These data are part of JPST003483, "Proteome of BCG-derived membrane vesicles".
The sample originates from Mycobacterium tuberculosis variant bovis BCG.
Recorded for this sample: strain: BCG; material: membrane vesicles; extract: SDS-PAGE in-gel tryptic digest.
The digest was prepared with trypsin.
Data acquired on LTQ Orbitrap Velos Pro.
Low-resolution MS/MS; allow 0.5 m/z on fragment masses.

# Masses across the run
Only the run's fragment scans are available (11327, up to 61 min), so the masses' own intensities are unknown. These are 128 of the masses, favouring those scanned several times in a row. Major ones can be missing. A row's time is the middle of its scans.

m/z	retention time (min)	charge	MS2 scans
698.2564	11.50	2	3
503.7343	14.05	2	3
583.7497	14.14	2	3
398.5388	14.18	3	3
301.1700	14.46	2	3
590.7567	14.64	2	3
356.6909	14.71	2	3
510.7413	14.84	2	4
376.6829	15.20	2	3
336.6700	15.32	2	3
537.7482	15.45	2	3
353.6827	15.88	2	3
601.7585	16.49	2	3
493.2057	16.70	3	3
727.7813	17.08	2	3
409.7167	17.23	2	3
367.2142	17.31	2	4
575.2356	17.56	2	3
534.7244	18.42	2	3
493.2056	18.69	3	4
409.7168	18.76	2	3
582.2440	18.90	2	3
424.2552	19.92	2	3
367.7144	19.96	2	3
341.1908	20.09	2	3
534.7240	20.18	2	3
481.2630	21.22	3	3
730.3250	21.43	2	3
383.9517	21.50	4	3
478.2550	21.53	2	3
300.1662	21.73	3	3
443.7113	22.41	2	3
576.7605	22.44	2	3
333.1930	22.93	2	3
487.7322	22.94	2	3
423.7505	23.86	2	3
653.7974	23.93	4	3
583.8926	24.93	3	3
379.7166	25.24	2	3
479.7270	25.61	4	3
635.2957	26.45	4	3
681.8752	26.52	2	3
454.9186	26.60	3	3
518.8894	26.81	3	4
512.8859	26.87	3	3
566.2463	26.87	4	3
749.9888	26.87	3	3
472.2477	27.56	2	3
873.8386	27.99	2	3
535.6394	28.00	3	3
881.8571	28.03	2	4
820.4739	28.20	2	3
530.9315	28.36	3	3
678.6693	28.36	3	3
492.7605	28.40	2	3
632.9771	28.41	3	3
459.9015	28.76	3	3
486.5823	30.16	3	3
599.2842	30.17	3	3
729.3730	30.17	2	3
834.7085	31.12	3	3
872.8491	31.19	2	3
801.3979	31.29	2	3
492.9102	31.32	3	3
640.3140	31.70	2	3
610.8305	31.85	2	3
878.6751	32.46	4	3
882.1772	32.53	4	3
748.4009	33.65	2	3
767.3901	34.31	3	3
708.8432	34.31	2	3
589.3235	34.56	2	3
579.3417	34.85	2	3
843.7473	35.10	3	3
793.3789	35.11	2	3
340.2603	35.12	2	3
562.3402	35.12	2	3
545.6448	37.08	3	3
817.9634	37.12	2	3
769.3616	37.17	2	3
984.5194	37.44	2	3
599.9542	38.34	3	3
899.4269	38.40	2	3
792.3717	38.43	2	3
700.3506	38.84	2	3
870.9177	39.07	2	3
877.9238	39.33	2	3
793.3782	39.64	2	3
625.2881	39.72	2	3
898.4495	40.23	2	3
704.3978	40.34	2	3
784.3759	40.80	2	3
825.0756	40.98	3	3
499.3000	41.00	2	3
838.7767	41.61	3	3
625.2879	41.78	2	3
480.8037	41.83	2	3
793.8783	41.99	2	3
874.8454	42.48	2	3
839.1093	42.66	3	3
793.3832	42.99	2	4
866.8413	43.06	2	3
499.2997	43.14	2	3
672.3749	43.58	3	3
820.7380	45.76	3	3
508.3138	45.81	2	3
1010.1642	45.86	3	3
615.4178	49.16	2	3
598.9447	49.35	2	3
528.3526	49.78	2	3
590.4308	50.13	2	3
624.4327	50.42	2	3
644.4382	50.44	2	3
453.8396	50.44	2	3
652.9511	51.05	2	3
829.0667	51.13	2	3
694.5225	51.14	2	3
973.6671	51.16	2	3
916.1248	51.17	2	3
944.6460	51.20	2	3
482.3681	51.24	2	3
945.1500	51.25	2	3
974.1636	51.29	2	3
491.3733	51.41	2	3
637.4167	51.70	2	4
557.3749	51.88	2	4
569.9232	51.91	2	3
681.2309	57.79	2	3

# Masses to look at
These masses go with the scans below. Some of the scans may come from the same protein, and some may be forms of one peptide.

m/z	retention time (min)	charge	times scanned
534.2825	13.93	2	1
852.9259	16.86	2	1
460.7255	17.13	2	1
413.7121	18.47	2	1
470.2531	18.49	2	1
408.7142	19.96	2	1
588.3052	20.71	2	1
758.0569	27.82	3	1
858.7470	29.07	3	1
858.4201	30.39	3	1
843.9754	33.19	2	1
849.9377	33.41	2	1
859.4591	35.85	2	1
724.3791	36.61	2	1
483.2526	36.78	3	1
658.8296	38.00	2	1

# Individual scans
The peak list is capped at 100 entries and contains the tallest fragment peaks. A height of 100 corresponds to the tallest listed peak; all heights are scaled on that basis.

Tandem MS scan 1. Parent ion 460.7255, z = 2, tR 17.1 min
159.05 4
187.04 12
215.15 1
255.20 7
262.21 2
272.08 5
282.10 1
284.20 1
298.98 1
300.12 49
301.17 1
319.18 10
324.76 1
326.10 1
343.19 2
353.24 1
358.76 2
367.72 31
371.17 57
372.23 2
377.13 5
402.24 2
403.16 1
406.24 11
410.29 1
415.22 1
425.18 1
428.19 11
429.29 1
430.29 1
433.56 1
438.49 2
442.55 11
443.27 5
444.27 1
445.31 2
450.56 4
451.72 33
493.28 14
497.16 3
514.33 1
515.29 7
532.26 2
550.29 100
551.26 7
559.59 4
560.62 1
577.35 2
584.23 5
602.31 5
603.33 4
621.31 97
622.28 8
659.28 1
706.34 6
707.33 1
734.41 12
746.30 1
Candidates, best first:
1. DALAGSSGSR | 99%
Protein: Hydrolase (cocE_1, A0A045ISS9)
Labelled peaks: 159.05 is a2 | 187.04 is b2 | 272.08 is a3 | 300.12 is b3 | 319.18 is y3 | 367.72 is y8^2+ | 371.17 is b4 | 372.23 is b4 13C | 406.24 is y4 | 428.19 is b5 | 429.29 is b5 13C | 451.72 is precursor-H2O^2+ | 493.28 is y5 | 497.16 is b6-H2O | 515.29 is b6 | 532.26 is y6-H2O | 550.29 is y6 | 551.26 is y6 13C | 584.23 is b7-H2O | 602.31 is b7 | 621.31 is y7 | 622.28 is y7 13C | 734.41 is y8

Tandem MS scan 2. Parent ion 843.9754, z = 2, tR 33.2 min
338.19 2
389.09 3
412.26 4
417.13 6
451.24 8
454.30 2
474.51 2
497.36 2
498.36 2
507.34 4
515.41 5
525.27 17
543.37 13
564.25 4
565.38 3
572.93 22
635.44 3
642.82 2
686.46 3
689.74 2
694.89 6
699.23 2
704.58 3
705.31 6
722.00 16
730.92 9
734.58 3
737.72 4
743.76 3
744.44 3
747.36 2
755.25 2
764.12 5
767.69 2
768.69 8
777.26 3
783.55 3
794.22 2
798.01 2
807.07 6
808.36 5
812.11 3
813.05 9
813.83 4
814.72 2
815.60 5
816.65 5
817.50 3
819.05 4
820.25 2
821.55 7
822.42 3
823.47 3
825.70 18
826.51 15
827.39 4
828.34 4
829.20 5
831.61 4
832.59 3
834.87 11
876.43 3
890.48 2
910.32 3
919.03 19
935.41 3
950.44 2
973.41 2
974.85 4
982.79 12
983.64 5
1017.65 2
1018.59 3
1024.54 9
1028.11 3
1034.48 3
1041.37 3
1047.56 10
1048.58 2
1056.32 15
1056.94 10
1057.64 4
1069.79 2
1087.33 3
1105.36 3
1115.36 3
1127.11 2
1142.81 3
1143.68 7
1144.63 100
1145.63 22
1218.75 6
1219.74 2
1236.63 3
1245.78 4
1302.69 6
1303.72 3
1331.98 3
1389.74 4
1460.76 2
Candidates, best first:
1. LIASGTPPSEVAILYR | 99%
Protein: ATP-dependent DNA helicase UvrD2 (uvrD2, P9WMP9)
Labelled peaks: 338.19 is y2 | 451.24 is y3 | 525.27 is b6-H2O | 543.37 is b6 | 564.25 is y4 | 572.93 is y10^2+ | 635.44 is y5 | 722.00 is y14-H2O^2+ | 730.92 is y14^2+ | 734.58 is y6 | 834.87 is precursor-H2O^2+ | 935.41 is b10-H2O | 950.44 is y8 | 1024.54 is a11 | 1034.48 is b11-H2O | 1047.56 is y9 | 1048.58 is y9 13C | 1144.63 is y10 | 1145.63 is y10 13C | 1218.75 is b13-H2O | 1219.74 is b13-H2O 13C | 1236.63 is b13 | 1302.69 is y12 | 1303.72 is y12 13C | 1389.74 is y13 | 1460.76 is y14

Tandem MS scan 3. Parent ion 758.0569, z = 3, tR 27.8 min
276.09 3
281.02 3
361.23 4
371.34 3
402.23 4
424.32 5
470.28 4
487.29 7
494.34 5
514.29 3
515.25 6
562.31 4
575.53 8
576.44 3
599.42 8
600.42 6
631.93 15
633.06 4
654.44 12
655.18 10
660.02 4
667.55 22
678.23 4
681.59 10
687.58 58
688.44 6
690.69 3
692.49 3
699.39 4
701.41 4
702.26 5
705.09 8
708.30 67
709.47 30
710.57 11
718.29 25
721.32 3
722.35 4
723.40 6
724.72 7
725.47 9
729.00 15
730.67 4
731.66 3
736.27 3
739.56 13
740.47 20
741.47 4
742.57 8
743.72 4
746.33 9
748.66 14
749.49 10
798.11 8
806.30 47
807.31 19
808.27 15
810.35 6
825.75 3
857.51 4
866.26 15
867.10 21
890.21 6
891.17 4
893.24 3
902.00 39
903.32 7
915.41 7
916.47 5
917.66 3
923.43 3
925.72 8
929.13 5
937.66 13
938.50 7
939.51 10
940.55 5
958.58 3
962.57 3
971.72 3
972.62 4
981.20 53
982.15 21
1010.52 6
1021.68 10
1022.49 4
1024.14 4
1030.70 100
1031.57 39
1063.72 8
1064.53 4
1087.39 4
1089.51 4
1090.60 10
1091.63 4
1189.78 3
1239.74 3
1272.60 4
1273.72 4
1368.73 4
Candidates, best first:
1. VIVSAAHADRELASQTEAFEK | 99%
Protein: UPF0603 protein Rv2345 (Rv2345, P9WFJ5)
Labelled peaks: 276.09 is y2 | 494.34 is y4 | 562.31 is y10^2+ | 631.93 is b12^2+ | 654.44 is y18^3+ | 667.55 is b13^2+ | 687.58 is y19^3+ | 705.09 is y12^2+ | 725.47 is y20^3+ | 798.11 is y14^2+ | 866.26 is y15^2+ | 902.00 is y16^2+ | 937.66 is y17^2+ | 939.51 is y8 | 940.55 is y8 13C | 981.20 is y18^2+ | 1010.52 is y9 | 1021.68 is y19-H2O^2+ | 1030.70 is y19^2+ | 1063.72 is b20^2+

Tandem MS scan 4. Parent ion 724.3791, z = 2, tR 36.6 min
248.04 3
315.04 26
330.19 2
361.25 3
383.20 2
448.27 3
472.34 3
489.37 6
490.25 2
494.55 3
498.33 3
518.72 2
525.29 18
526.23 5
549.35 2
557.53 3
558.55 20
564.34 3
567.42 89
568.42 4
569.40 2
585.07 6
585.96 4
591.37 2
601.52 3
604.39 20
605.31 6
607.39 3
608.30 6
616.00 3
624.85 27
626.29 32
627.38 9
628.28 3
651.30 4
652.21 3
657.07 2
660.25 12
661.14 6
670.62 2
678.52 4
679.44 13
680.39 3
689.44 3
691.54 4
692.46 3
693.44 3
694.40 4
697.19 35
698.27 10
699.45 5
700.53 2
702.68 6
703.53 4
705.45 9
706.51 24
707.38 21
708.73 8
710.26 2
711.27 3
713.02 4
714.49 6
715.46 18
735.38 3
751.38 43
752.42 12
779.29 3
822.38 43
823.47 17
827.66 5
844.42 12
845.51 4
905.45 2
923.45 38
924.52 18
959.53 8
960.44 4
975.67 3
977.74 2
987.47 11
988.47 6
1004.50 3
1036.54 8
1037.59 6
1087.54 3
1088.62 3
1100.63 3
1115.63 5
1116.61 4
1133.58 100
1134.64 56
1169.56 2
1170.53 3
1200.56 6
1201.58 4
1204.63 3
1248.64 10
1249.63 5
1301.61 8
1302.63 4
Candidates, best first:
1. GAADPLTAFDQLTK | 99%
Protein: UPF0603 protein Rv2345 (Rv2345, P9WFJ5)
Labelled peaks: 248.04 is y2 | 315.04 is b4 | 361.25 is y3 | 472.34 is y4-NH3 | 489.37 is y4 | 490.25 is y4 13C | 525.29 is b6 | 526.23 is b6 13C | 567.42 is y10^2+ | 604.39 is y5 | 605.31 is y5 13C | 608.30 is b7-H2O | 624.85 is y11^2+ | 626.29 is b7 | 627.38 is b7 13C | 660.25 is y12^2+ | 679.44 is b8-H2O | 680.39 is b8-H2O 13C | 697.19 is b8 | 698.27 is b8 13C | 715.46 is precursor-H2O^2+ | 751.38 is y6 | 752.42 is y6 13C | 822.38 is y7 | 823.47 is y7 13C | 844.42 is b9 | 845.51 is b9 13C | 905.45 is y8-H2O | 923.45 is y8 | 924.52 is y8 13C | 959.53 is b10 | 960.44 is b10 13C | 1036.54 is y9 | 1037.59 is y9 13C | 1087.54 is b11 | 1115.63 is y10-H2O | 1133.58 is y10 | 1134.64 is y10 13C | 1200.56 is b12 | 1201.58 is b12 13C | 1248.64 is y11 | 1249.63 is y11 13C | 1301.61 is b13

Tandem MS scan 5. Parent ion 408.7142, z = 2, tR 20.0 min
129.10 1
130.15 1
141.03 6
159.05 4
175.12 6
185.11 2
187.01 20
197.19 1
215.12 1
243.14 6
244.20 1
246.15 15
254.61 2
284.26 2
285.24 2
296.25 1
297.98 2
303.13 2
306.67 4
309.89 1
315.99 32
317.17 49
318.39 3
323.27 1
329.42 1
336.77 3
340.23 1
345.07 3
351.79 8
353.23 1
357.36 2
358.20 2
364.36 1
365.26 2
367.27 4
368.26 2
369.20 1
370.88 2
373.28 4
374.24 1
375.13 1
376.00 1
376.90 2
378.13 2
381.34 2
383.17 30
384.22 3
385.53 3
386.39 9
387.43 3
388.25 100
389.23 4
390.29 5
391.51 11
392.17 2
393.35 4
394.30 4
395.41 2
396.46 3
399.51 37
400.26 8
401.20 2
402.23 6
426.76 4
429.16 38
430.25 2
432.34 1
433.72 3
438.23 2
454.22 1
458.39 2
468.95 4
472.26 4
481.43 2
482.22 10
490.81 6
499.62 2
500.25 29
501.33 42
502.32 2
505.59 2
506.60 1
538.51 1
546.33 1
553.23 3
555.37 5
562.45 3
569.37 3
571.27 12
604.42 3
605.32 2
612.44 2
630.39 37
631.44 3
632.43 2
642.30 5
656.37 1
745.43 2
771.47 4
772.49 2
Candidates, best first:
1. ADELAAAR | 99%
Protein: UPF0603 protein Rv2345 (Rv2345, P9WFJ5)
Labelled peaks: 159.05 is a2 | 175.12 is y1 | 187.01 is b2 | 246.15 is y2 | 315.99 is b3 or y6^2+ | 317.17 is y3 | 388.25 is y4 | 389.23 is y4 13C | 399.51 is precursor-H2O^2+ | 429.16 is b4 | 430.25 is b4 13C | 472.26 is a5 | 482.22 is b5-H2O | 500.25 is b5 | 501.33 is y5 | 502.32 is y5 13C | 553.23 is b6-H2O | 571.27 is b6 | 630.39 is y6 | 631.44 is y6 13C | 642.30 is b7

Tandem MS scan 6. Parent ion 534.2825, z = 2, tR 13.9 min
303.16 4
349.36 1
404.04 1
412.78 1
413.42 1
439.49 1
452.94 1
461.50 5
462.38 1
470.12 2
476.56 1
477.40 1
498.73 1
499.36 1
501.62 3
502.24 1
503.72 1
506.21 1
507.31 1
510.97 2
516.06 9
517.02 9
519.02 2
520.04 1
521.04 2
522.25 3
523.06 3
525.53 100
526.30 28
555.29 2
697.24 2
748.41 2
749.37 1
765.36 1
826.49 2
Candidates, best first:
1. QLEAAHDRK | 98%
Protein: UPF0603 protein Rv2345 (Rv2345, P9WFJ5)
Labelled peaks: 303.16 is y2 | 470.12 is y8^2+ | 525.53 is precursor-H2O^2+ | 555.29 is y4

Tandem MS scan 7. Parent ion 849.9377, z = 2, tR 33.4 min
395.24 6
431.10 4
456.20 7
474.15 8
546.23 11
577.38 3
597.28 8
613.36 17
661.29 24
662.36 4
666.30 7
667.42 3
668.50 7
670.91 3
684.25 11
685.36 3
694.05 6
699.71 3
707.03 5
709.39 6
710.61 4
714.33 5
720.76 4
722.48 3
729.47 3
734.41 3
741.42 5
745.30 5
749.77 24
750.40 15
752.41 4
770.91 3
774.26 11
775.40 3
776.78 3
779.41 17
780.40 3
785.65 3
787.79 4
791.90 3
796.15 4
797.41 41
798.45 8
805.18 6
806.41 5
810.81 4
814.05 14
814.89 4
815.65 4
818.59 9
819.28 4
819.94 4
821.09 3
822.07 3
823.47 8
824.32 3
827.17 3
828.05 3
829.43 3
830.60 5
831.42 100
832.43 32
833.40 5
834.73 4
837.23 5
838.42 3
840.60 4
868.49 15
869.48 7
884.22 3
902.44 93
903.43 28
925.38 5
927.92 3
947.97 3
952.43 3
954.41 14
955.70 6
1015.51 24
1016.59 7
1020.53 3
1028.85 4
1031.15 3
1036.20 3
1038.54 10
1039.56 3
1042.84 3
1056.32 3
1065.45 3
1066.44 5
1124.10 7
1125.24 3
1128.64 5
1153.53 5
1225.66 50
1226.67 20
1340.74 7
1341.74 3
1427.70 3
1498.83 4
Candidates, best first:
1. SIASDPLIAGLDDQQR | 99%
Protein: ATP-dependent DNA helicase UvrD2 (uvrD2, P9WMP9)
Labelled peaks: 456.20 is b5-H2O | 474.15 is b5 | 546.23 is y4 | 613.36 is y11^2+ | 661.29 is y5 | 662.36 is y5 13C | 666.30 is b7-H2O | 667.42 is b7-H2O 13C | 684.25 is b7 | 685.36 is b7 13C | 749.77 is y14^2+ | 774.26 is y6 | 775.40 is y6 13C | 779.41 is b8-H2O | 780.40 is b8-H2O 13C | 797.41 is b8 | 798.45 is b8 13C | 831.42 is y7 | 832.43 is y7 13C | 868.49 is b9 | 869.48 is b9 13C | 902.44 is y8 | 903.43 is y8 13C | 925.38 is b10 | 1015.51 is y9 | 1016.59 is y9 13C | 1020.53 is b11-H2O | 1038.54 is b11 | 1039.56 is b11 13C | 1128.64 is y10 | 1153.53 is b12 | 1225.66 is y11 | 1226.67 is y11 13C | 1340.74 is y12 | 1341.74 is y12 13C | 1427.70 is y13 | 1498.83 is y14

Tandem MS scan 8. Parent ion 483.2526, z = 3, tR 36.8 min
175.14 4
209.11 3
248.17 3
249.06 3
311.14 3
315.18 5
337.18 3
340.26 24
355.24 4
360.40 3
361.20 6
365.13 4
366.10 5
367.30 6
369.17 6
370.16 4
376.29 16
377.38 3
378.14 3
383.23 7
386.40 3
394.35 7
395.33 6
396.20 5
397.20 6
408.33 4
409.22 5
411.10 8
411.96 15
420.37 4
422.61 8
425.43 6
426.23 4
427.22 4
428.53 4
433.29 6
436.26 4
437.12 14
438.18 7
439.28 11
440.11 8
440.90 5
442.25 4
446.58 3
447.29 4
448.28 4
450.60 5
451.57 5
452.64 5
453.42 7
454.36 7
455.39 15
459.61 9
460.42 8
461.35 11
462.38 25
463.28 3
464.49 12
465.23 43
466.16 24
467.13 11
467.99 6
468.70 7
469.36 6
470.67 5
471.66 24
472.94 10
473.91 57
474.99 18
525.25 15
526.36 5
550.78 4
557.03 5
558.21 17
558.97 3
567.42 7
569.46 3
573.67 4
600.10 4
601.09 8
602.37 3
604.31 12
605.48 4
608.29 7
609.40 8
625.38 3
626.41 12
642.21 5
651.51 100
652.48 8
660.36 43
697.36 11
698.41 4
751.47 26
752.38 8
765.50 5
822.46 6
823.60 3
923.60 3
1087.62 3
The same neutral mass as scan 4, in a different charge state and at about the same time. Recurring here: that scan's b8, y2, y3, y5, y6, y7, y10^2+ and y12^2+.
Candidates, best first:
1. GAADPLTAFDQLTK | 99%
Protein: UPF0603 protein Rv2345 (Rv2345, P9WFJ5)
Labelled peaks: 248.17 is y2 | 315.18 is b4 | 340.26 is b8-H2O^2+ | 361.20 is y3 | 376.29 is y6^2+ | 411.96 is y7^2+ | 462.38 is y8^2+ | 525.25 is b6 | 526.36 is b6 13C | 567.42 is y10^2+ | 601.09 is b12^2+ | 604.31 is y5 | 605.48 is y5 13C | 626.41 is b7 | 651.51 is b13^2+ | 660.36 is y12^2+ | 697.36 is b8 | 698.41 is b8 13C | 751.47 is y6 | 752.38 is y6 13C | 822.46 is y7 | 823.60 is y7 13C

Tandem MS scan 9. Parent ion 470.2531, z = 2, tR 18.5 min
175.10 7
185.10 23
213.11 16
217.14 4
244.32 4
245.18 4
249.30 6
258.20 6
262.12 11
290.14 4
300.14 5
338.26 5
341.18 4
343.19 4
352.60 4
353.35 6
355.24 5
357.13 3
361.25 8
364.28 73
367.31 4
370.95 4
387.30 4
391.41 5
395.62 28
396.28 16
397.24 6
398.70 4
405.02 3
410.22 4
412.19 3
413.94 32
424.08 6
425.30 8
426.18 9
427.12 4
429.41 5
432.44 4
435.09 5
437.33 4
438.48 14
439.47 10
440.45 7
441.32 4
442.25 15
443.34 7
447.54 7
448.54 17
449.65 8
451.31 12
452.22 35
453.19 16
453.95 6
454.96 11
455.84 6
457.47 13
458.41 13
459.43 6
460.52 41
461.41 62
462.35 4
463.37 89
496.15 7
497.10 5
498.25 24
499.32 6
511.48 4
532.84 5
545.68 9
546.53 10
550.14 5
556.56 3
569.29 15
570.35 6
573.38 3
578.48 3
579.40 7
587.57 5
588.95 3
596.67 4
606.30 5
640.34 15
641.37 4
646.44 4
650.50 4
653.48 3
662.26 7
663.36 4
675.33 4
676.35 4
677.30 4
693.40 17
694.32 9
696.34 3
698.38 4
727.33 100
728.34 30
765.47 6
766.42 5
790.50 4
Candidates, best first:
1. IVSAAHADR | 99%
Protein: UPF0603 protein Rv2345 (Rv2345, P9WFJ5)
Labelled peaks: 175.10 is y1 | 185.10 is a2 | 213.11 is b2 | 290.14 is y2 | 300.14 is b3 | 361.25 is y3 | 364.28 is y7^2+ | 413.94 is y8^2+ | 442.25 is b5 | 461.41 is precursor-H2O^2+ | 498.25 is y4 | 499.32 is y4 13C | 569.29 is y5 | 570.35 is y5 13C | 579.40 is b6 | 640.34 is y6 | 641.37 is y6 13C | 727.33 is y7 | 728.34 is y7 13C | 765.47 is b8

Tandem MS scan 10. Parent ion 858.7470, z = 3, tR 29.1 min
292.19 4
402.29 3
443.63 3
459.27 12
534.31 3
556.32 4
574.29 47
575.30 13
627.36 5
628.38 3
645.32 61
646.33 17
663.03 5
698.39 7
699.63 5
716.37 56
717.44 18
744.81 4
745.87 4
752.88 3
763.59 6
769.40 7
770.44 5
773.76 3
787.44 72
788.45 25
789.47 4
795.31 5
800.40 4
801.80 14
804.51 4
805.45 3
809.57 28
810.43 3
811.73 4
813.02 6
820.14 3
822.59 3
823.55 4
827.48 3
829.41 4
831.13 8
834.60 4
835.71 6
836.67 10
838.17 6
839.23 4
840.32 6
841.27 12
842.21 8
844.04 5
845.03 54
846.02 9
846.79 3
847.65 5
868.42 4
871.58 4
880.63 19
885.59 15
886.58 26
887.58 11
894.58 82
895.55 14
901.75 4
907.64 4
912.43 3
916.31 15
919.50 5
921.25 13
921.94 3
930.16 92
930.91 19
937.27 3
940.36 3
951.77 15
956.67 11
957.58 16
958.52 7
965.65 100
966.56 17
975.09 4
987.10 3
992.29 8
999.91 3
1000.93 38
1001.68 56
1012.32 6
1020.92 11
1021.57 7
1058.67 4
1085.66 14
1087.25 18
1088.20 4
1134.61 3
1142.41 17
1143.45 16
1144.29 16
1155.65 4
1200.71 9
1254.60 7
Candidates, best first:
1. YQIEPALHDGDYSGAAVAAAN(deam)GLNR | 98%
Protein: UPF0603 protein Rv2345 (Rv2345, P9WFJ5)
Labelled peaks: 292.19 is b2 | 402.29 is y3 | 459.27 is y4 | 556.32 is y5-H2O | 574.29 is y5 | 575.30 is y5 13C | 627.36 is y6-H2O | 645.32 is y6 | 646.33 is y6 13C | 698.39 is y7-H2O | 716.37 is y7 | 717.44 is y7 13C | 769.40 is y8-H2O | 787.44 is y8 | 788.45 is y8 13C | 809.57 is b15^2+ | 845.03 is b16^2+ | 880.63 is y18^2+ | 885.59 is b17-H2O^2+ | 886.58 is y9 | 887.58 is y9 13C | 894.58 is b17^2+ | 930.16 is b18^2+ | 956.67 is b19-H2O^2+ | 957.58 is y10 | 958.52 is y10 13C | 965.65 is b19^2+ | 1000.93 is b20^2+ | 1020.92 is y21^2+ | 1058.67 is b21^2+ | 1085.66 is y12 or y22^2+ | 1087.25 is b22^2+ | 1142.41 is y23^2+ | 1200.71 is b24^2+

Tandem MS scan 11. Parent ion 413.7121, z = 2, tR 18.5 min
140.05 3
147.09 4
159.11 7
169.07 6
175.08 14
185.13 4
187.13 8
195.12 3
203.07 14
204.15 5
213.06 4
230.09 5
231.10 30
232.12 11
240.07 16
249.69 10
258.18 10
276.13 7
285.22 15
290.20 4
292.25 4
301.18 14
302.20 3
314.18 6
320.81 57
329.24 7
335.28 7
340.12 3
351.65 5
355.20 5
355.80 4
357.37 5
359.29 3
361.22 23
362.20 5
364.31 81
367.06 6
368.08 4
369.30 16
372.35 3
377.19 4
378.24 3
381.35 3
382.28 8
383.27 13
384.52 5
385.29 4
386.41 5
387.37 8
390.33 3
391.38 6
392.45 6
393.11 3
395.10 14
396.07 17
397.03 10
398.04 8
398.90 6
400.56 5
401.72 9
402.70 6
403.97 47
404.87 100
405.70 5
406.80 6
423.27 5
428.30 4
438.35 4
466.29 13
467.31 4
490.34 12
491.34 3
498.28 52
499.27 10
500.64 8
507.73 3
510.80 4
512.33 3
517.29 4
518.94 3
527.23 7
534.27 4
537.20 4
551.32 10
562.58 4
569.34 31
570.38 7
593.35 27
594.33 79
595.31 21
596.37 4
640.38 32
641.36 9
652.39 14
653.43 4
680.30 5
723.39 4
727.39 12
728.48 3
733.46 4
Relative to scan 9, this peptide measures about 113.08 Da lighter. Shared peaks include scan 9's y1, y2, y3, y4, y5, y6, y7 and y7^2+. Shifted by that mass: that scan's b3 to 187.13 (b2 here), b5 to 329.24 (b4 here), b6 to 466.29 (b5 here), b8 to 652.39 (b7 here).
Candidates, best first:
1. VSAAHADR | 99%
Protein: UPF0603 protein Rv2345 (Rv2345, P9WFJ5)
Labelled peaks: 159.11 is a2 | 175.08 is y1 | 187.13 is b2 | 249.69 is y4^2+ | 258.18 is b3 | 285.22 is y5^2+ | 290.20 is y2 | 320.81 is y6^2+ | 329.24 is b4 | 361.22 is y3 | 362.20 is y3 13C | 364.31 is y7^2+ | 404.87 is precursor-H2O^2+ | 466.29 is b5 | 467.31 is b5 13C | 498.28 is y4 | 499.27 is y4 13C | 551.32 is y5-H2O | 569.34 is y5 | 570.38 is y5 13C | 640.38 is y6 | 641.36 is y6 13C | 652.39 is b7 | 653.43 is b7 13C | 727.39 is y7 | 728.48 is y7 13C

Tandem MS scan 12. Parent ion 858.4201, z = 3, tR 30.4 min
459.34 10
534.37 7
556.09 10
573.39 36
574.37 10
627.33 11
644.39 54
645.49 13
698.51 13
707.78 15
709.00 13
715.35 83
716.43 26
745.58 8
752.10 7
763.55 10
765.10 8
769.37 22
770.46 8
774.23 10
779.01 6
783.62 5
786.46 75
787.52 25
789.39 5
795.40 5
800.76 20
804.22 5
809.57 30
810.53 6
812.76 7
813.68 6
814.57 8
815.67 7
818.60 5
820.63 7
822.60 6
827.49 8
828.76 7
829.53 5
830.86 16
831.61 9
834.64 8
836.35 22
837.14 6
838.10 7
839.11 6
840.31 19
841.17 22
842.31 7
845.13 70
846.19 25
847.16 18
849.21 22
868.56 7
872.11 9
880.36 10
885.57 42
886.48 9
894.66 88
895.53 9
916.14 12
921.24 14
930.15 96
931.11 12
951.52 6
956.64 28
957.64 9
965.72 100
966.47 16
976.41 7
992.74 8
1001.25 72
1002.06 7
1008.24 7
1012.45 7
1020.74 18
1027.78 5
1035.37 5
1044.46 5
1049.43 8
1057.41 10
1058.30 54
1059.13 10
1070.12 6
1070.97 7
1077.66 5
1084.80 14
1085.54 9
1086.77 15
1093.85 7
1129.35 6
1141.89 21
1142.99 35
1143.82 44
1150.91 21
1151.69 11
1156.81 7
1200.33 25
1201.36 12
Compared with scan 10, this peptide measures about 0.98 Da lighter. The peaks in common include that scan's b18^2+, b19^2+, b20^2+, b21^2+, b22^2+, b24^2+, y4 and y21^2+.
Candidates, best first:
1. YQIEPALHDGDYSGAAVAAANGLNR | 99%
Protein: UPF0603 protein Rv2345 (Rv2345, P9WFJ5)
Labelled peaks: 459.34 is y4 | 573.39 is y5 | 574.37 is y5 13C | 627.33 is y6-NH3 | 644.39 is y6 | 645.49 is y6 13C | 715.35 is y7 | 716.43 is y7 13C | 774.23 is b14^2+ | 786.46 is y8 | 787.52 is y8 13C | 809.57 is b15^2+ | 845.13 is b16^2+ | 868.56 is y9-NH3 | 885.57 is y9 | 886.48 is y9 13C | 894.66 is b17^2+ | 930.15 is b18^2+ | 956.64 is y10 or b19-H2O^2+ | 965.72 is b19^2+ | 1001.25 is b20^2+ | 1020.74 is y21^2+ | 1058.30 is b21^2+ | 1086.77 is b22^2+ | 1141.89 is y23^2+ | 1142.99 is b23^2+ | 1200.33 is b24^2+

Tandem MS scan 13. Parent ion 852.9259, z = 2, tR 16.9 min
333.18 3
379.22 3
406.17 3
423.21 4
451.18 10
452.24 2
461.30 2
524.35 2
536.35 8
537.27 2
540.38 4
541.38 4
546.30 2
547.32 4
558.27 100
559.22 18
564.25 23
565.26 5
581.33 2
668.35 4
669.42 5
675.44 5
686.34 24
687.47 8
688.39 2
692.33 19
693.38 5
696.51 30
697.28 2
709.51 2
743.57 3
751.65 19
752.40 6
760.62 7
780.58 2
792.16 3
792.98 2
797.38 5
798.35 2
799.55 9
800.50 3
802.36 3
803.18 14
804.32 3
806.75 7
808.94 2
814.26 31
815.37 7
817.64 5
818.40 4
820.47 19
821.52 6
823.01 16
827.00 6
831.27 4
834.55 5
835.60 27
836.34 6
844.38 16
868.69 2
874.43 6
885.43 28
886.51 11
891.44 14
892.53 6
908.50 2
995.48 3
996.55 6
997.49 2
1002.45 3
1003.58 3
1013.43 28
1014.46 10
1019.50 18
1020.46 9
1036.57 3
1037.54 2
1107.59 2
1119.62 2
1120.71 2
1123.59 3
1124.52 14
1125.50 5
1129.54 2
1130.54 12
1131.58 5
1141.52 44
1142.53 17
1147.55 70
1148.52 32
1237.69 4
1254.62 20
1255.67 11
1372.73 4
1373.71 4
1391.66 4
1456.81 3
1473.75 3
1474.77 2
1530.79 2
Candidates, best first:
1. ANQHLQQAQQPQTGR | 99%
Protein: UPF0603 protein Rv2345 (Rv2345, P9WFJ5)
Labelled peaks: 333.18 is y3 | 423.21 is a4 | 451.18 is b4 | 452.24 is b4 13C | 461.30 is y4 | 536.35 is a5 | 546.30 is b5-H2O | 547.32 is b5-NH3 | 558.27 is y5 | 559.22 is y5 13C | 564.25 is b5 | 565.26 is b5 13C | 668.35 is y6-H2O | 675.44 is b6-NH3 | 686.34 is y6 | 687.47 is y6 13C | 692.33 is b6 | 693.38 is b6 13C | 696.51 is y12^2+ | 797.38 is y7-NH3 | 798.35 is y7-NH3 13C | 802.36 is b7-H2O | 814.26 is y7 | 815.37 is y7 13C | 820.47 is b7 | 821.52 is b7 13C | 874.43 is b8-NH3 | 885.43 is y8 | 886.51 is y8 13C | 891.44 is b8 | 892.53 is b8 13C | 995.48 is y9-H2O | 996.55 is y9-NH3 | 997.49 is y9-NH3 13C | 1002.45 is b9-NH3 | 1013.43 is y9 | 1014.46 is y9 13C | 1019.50 is b9 | 1020.46 is b9 13C | 1123.59 is y10-H2O | 1124.52 is y10-NH3 | 1125.50 is y10-NH3 13C | 1129.54 is b10-H2O | 1130.54 is b10-NH3 | 1131.58 is b10-NH3 13C | 1141.52 is y10 | 1142.53 is y10 13C | 1147.55 is b10 | 1148.52 is b10 13C | 1237.69 is y11-NH3 | 1254.62 is y11 | 1255.67 is y11 13C | 1372.73 is b12 | 1391.66 is y12 | 1473.75 is b13 | 1474.77 is b13 13C | 1530.79 is b14

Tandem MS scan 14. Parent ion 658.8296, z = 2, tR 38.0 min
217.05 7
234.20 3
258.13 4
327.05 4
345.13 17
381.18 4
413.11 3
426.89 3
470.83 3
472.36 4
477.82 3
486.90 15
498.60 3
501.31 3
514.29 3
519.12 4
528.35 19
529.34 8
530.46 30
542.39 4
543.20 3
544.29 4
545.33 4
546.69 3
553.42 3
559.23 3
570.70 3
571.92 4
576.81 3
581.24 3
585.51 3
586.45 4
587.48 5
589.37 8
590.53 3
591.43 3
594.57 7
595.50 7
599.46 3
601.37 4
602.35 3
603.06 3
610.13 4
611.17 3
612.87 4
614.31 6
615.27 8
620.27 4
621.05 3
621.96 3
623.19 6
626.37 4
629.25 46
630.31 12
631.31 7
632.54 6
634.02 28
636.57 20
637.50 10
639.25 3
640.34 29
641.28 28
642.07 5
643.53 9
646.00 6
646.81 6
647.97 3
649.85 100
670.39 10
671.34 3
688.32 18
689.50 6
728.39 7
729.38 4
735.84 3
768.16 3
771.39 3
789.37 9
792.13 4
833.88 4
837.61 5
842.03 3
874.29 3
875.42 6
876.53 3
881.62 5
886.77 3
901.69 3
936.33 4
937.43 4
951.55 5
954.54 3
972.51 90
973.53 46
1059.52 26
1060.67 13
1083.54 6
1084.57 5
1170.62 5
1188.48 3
Candidates, best first:
1. AGESPFVTFFSK | 99%
Protein: L-asparagine permease 1 (ansP1, P9WQM9)
Labelled peaks: 234.20 is y2 | 258.13 is b3 | 327.05 is b4-H2O | 345.13 is b4 | 381.18 is y3 | 486.90 is y8^2+ | 528.35 is y4 | 529.34 is y4 13C | 530.46 is y9^2+ | 589.37 is b6 | 590.53 is b6 13C | 629.25 is y5 | 630.31 is y5 13C | 649.85 is precursor-H2O^2+ | 670.39 is b7-H2O | 671.34 is b7-H2O 13C | 688.32 is b7 | 689.50 is b7 13C | 728.39 is y6 | 729.38 is y6 13C | 771.39 is b8-H2O | 789.37 is b8 | 875.42 is y7 | 876.53 is y7 13C | 954.54 is y8-H2O | 972.51 is y8 | 973.53 is y8 13C | 1059.52 is y9 | 1060.67 is y9 13C | 1083.54 is b10 | 1084.57 is b10 13C

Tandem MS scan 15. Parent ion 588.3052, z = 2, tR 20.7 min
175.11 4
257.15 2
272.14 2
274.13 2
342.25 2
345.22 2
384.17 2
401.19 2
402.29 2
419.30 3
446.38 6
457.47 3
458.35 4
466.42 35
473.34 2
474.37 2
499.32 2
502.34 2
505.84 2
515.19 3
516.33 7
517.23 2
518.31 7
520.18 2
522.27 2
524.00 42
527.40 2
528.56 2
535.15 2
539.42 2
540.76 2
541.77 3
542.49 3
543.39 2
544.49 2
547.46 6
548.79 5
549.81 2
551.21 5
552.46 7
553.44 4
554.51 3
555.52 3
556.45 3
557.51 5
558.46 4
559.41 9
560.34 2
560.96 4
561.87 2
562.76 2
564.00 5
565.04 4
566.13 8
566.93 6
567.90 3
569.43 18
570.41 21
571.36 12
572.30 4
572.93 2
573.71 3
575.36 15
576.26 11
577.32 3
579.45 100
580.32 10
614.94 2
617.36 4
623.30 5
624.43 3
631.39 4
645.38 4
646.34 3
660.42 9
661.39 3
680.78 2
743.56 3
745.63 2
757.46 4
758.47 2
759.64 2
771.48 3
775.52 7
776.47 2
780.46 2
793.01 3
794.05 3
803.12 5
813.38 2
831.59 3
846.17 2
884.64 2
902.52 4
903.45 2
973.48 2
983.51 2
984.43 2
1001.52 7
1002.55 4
Candidates, best first:
1. EDRDTITAVR | 99%
Protein: Hydrolase (cocE_1, A0A045ISS9)
Labelled peaks: 175.11 is y1 | 401.19 is b3 | 446.38 is y4 | 466.42 is y8^2+ | 516.33 is b4 | 517.23 is b4 13C | 524.00 is y9^2+ | 559.41 is y5 | 560.34 is y5 13C | 579.45 is precursor-H2O^2+ | 617.36 is b5 | 660.42 is y6 | 661.39 is y6 13C | 757.46 is y7-H2O | 775.52 is y7 | 776.47 is y7 13C | 831.59 is b7 | 902.52 is b8 | 903.45 is b8 13C | 983.51 is b9-H2O | 1001.52 is b9 | 1002.55 is b9 13C

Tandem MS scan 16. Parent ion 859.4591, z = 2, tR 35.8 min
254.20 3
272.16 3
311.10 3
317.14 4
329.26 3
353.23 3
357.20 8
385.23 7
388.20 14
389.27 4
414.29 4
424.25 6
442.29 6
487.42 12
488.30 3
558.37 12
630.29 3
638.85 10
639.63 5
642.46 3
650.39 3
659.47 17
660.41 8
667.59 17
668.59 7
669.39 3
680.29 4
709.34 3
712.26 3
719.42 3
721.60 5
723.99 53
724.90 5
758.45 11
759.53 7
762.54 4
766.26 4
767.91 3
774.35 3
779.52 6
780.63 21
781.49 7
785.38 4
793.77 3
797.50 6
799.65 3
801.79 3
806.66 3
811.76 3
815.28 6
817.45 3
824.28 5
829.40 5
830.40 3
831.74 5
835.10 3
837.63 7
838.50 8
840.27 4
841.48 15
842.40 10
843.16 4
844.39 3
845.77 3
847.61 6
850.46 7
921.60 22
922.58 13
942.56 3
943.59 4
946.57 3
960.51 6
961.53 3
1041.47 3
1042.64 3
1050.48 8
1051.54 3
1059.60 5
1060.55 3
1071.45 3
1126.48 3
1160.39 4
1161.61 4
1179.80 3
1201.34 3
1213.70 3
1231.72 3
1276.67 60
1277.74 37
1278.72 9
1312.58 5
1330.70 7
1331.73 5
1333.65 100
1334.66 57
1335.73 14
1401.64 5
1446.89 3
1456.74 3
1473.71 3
Candidates, best first:
1. ASLIGPEEYVTAVAAAR | 99%
Protein: ATP-dependent DNA helicase UvrD2 (uvrD2, P9WMP9)
Labelled peaks: 254.20 is b3-H2O | 272.16 is b3 | 317.14 is y3 | 357.20 is a4 | 385.23 is b4 | 388.20 is y4 | 389.27 is y4 13C | 414.29 is a5 | 424.25 is b5-H2O | 442.29 is b5 | 487.42 is y5 | 488.30 is y5 13C | 558.37 is y6 | 638.85 is y12^2+ | 642.46 is y7-NH3 | 650.39 is b7-H2O | 659.47 is y7 | 660.41 is y7 13C | 667.59 is y13^2+ | 723.99 is y14^2+ | 758.45 is y8 | 759.53 is y8 13C | 780.63 is y15^2+ | 797.50 is b8 | 921.60 is y9 | 922.58 is y9 13C | 942.56 is b9-H2O | 960.51 is b9 | 961.53 is b9 13C | 1041.47 is b10-H2O | 1050.48 is y10 | 1051.54 is y10 13C | 1059.60 is b10 | 1060.55 is b10 13C | 1161.61 is y11-H2O | 1213.70 is b12-H2O | 1231.72 is b12 | 1276.67 is y12 | 1277.74 is y12 13C | 1330.70 is b13 | 1331.73 is b13 13C | 1333.65 is y13 | 1334.66 is y13 13C

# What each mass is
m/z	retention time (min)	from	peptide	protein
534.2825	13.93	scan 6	QLEAAHDRK	Rv2345
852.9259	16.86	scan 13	ANQHLQQAQQPQTGR	Rv2345
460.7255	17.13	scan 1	DALAGSSGSR	Hydrolase (A0A045ISS9)
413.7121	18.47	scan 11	VSAAHADR	Rv2345
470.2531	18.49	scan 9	IVSAAHADR	Rv2345
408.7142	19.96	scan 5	ADELAAAR	Rv2345
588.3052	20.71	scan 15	EDRDTITAVR	Hydrolase (A0A045ISS9)
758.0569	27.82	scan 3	VIVSAAHADRELASQTEAFEK	Rv2345
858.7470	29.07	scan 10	YQIEPALHDGDYSGAAVAAAN(deam)GLNR	Rv2345
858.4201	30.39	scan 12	YQIEPALHDGDYSGAAVAAANGLNR	Rv2345
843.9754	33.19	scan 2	LIASGTPPSEVAILYR	uvrD2
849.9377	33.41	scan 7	SIASDPLIAGLDDQQR	uvrD2
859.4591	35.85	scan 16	ASLIGPEEYVTAVAAAR	uvrD2
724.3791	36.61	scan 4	GAADPLTAFDQLTK	Rv2345
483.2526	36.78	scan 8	GAADPLTAFDQLTK	Rv2345
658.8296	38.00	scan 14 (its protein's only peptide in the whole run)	AGESPFVTFFSK	ansP1 (rests on one peptide)

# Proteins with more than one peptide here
- Scans 1 and 15: 2 peptides of Hydrolase (cocE_1, A0A045ISS9). These scans cover residues 327-336 and 344-353 of its 561 residues.
- Scans 2, 7 and 16: 3 peptides of ATP-dependent DNA helicase UvrD2 (uvrD2, P9WMP9). These scans cover residues 2-17, 156-172 and 358-373 of its 700 residues.
- Scans 3, 4, 5, 6, 8, 9, 10, 11, 12 and 13: 8 peptides of UPF0603 protein Rv2345 (Rv2345, P9WFJ5). These scans cover residues 130-154, 191-198, 292-312, 445-459, 479-492 and 557-565 of its 660 residues.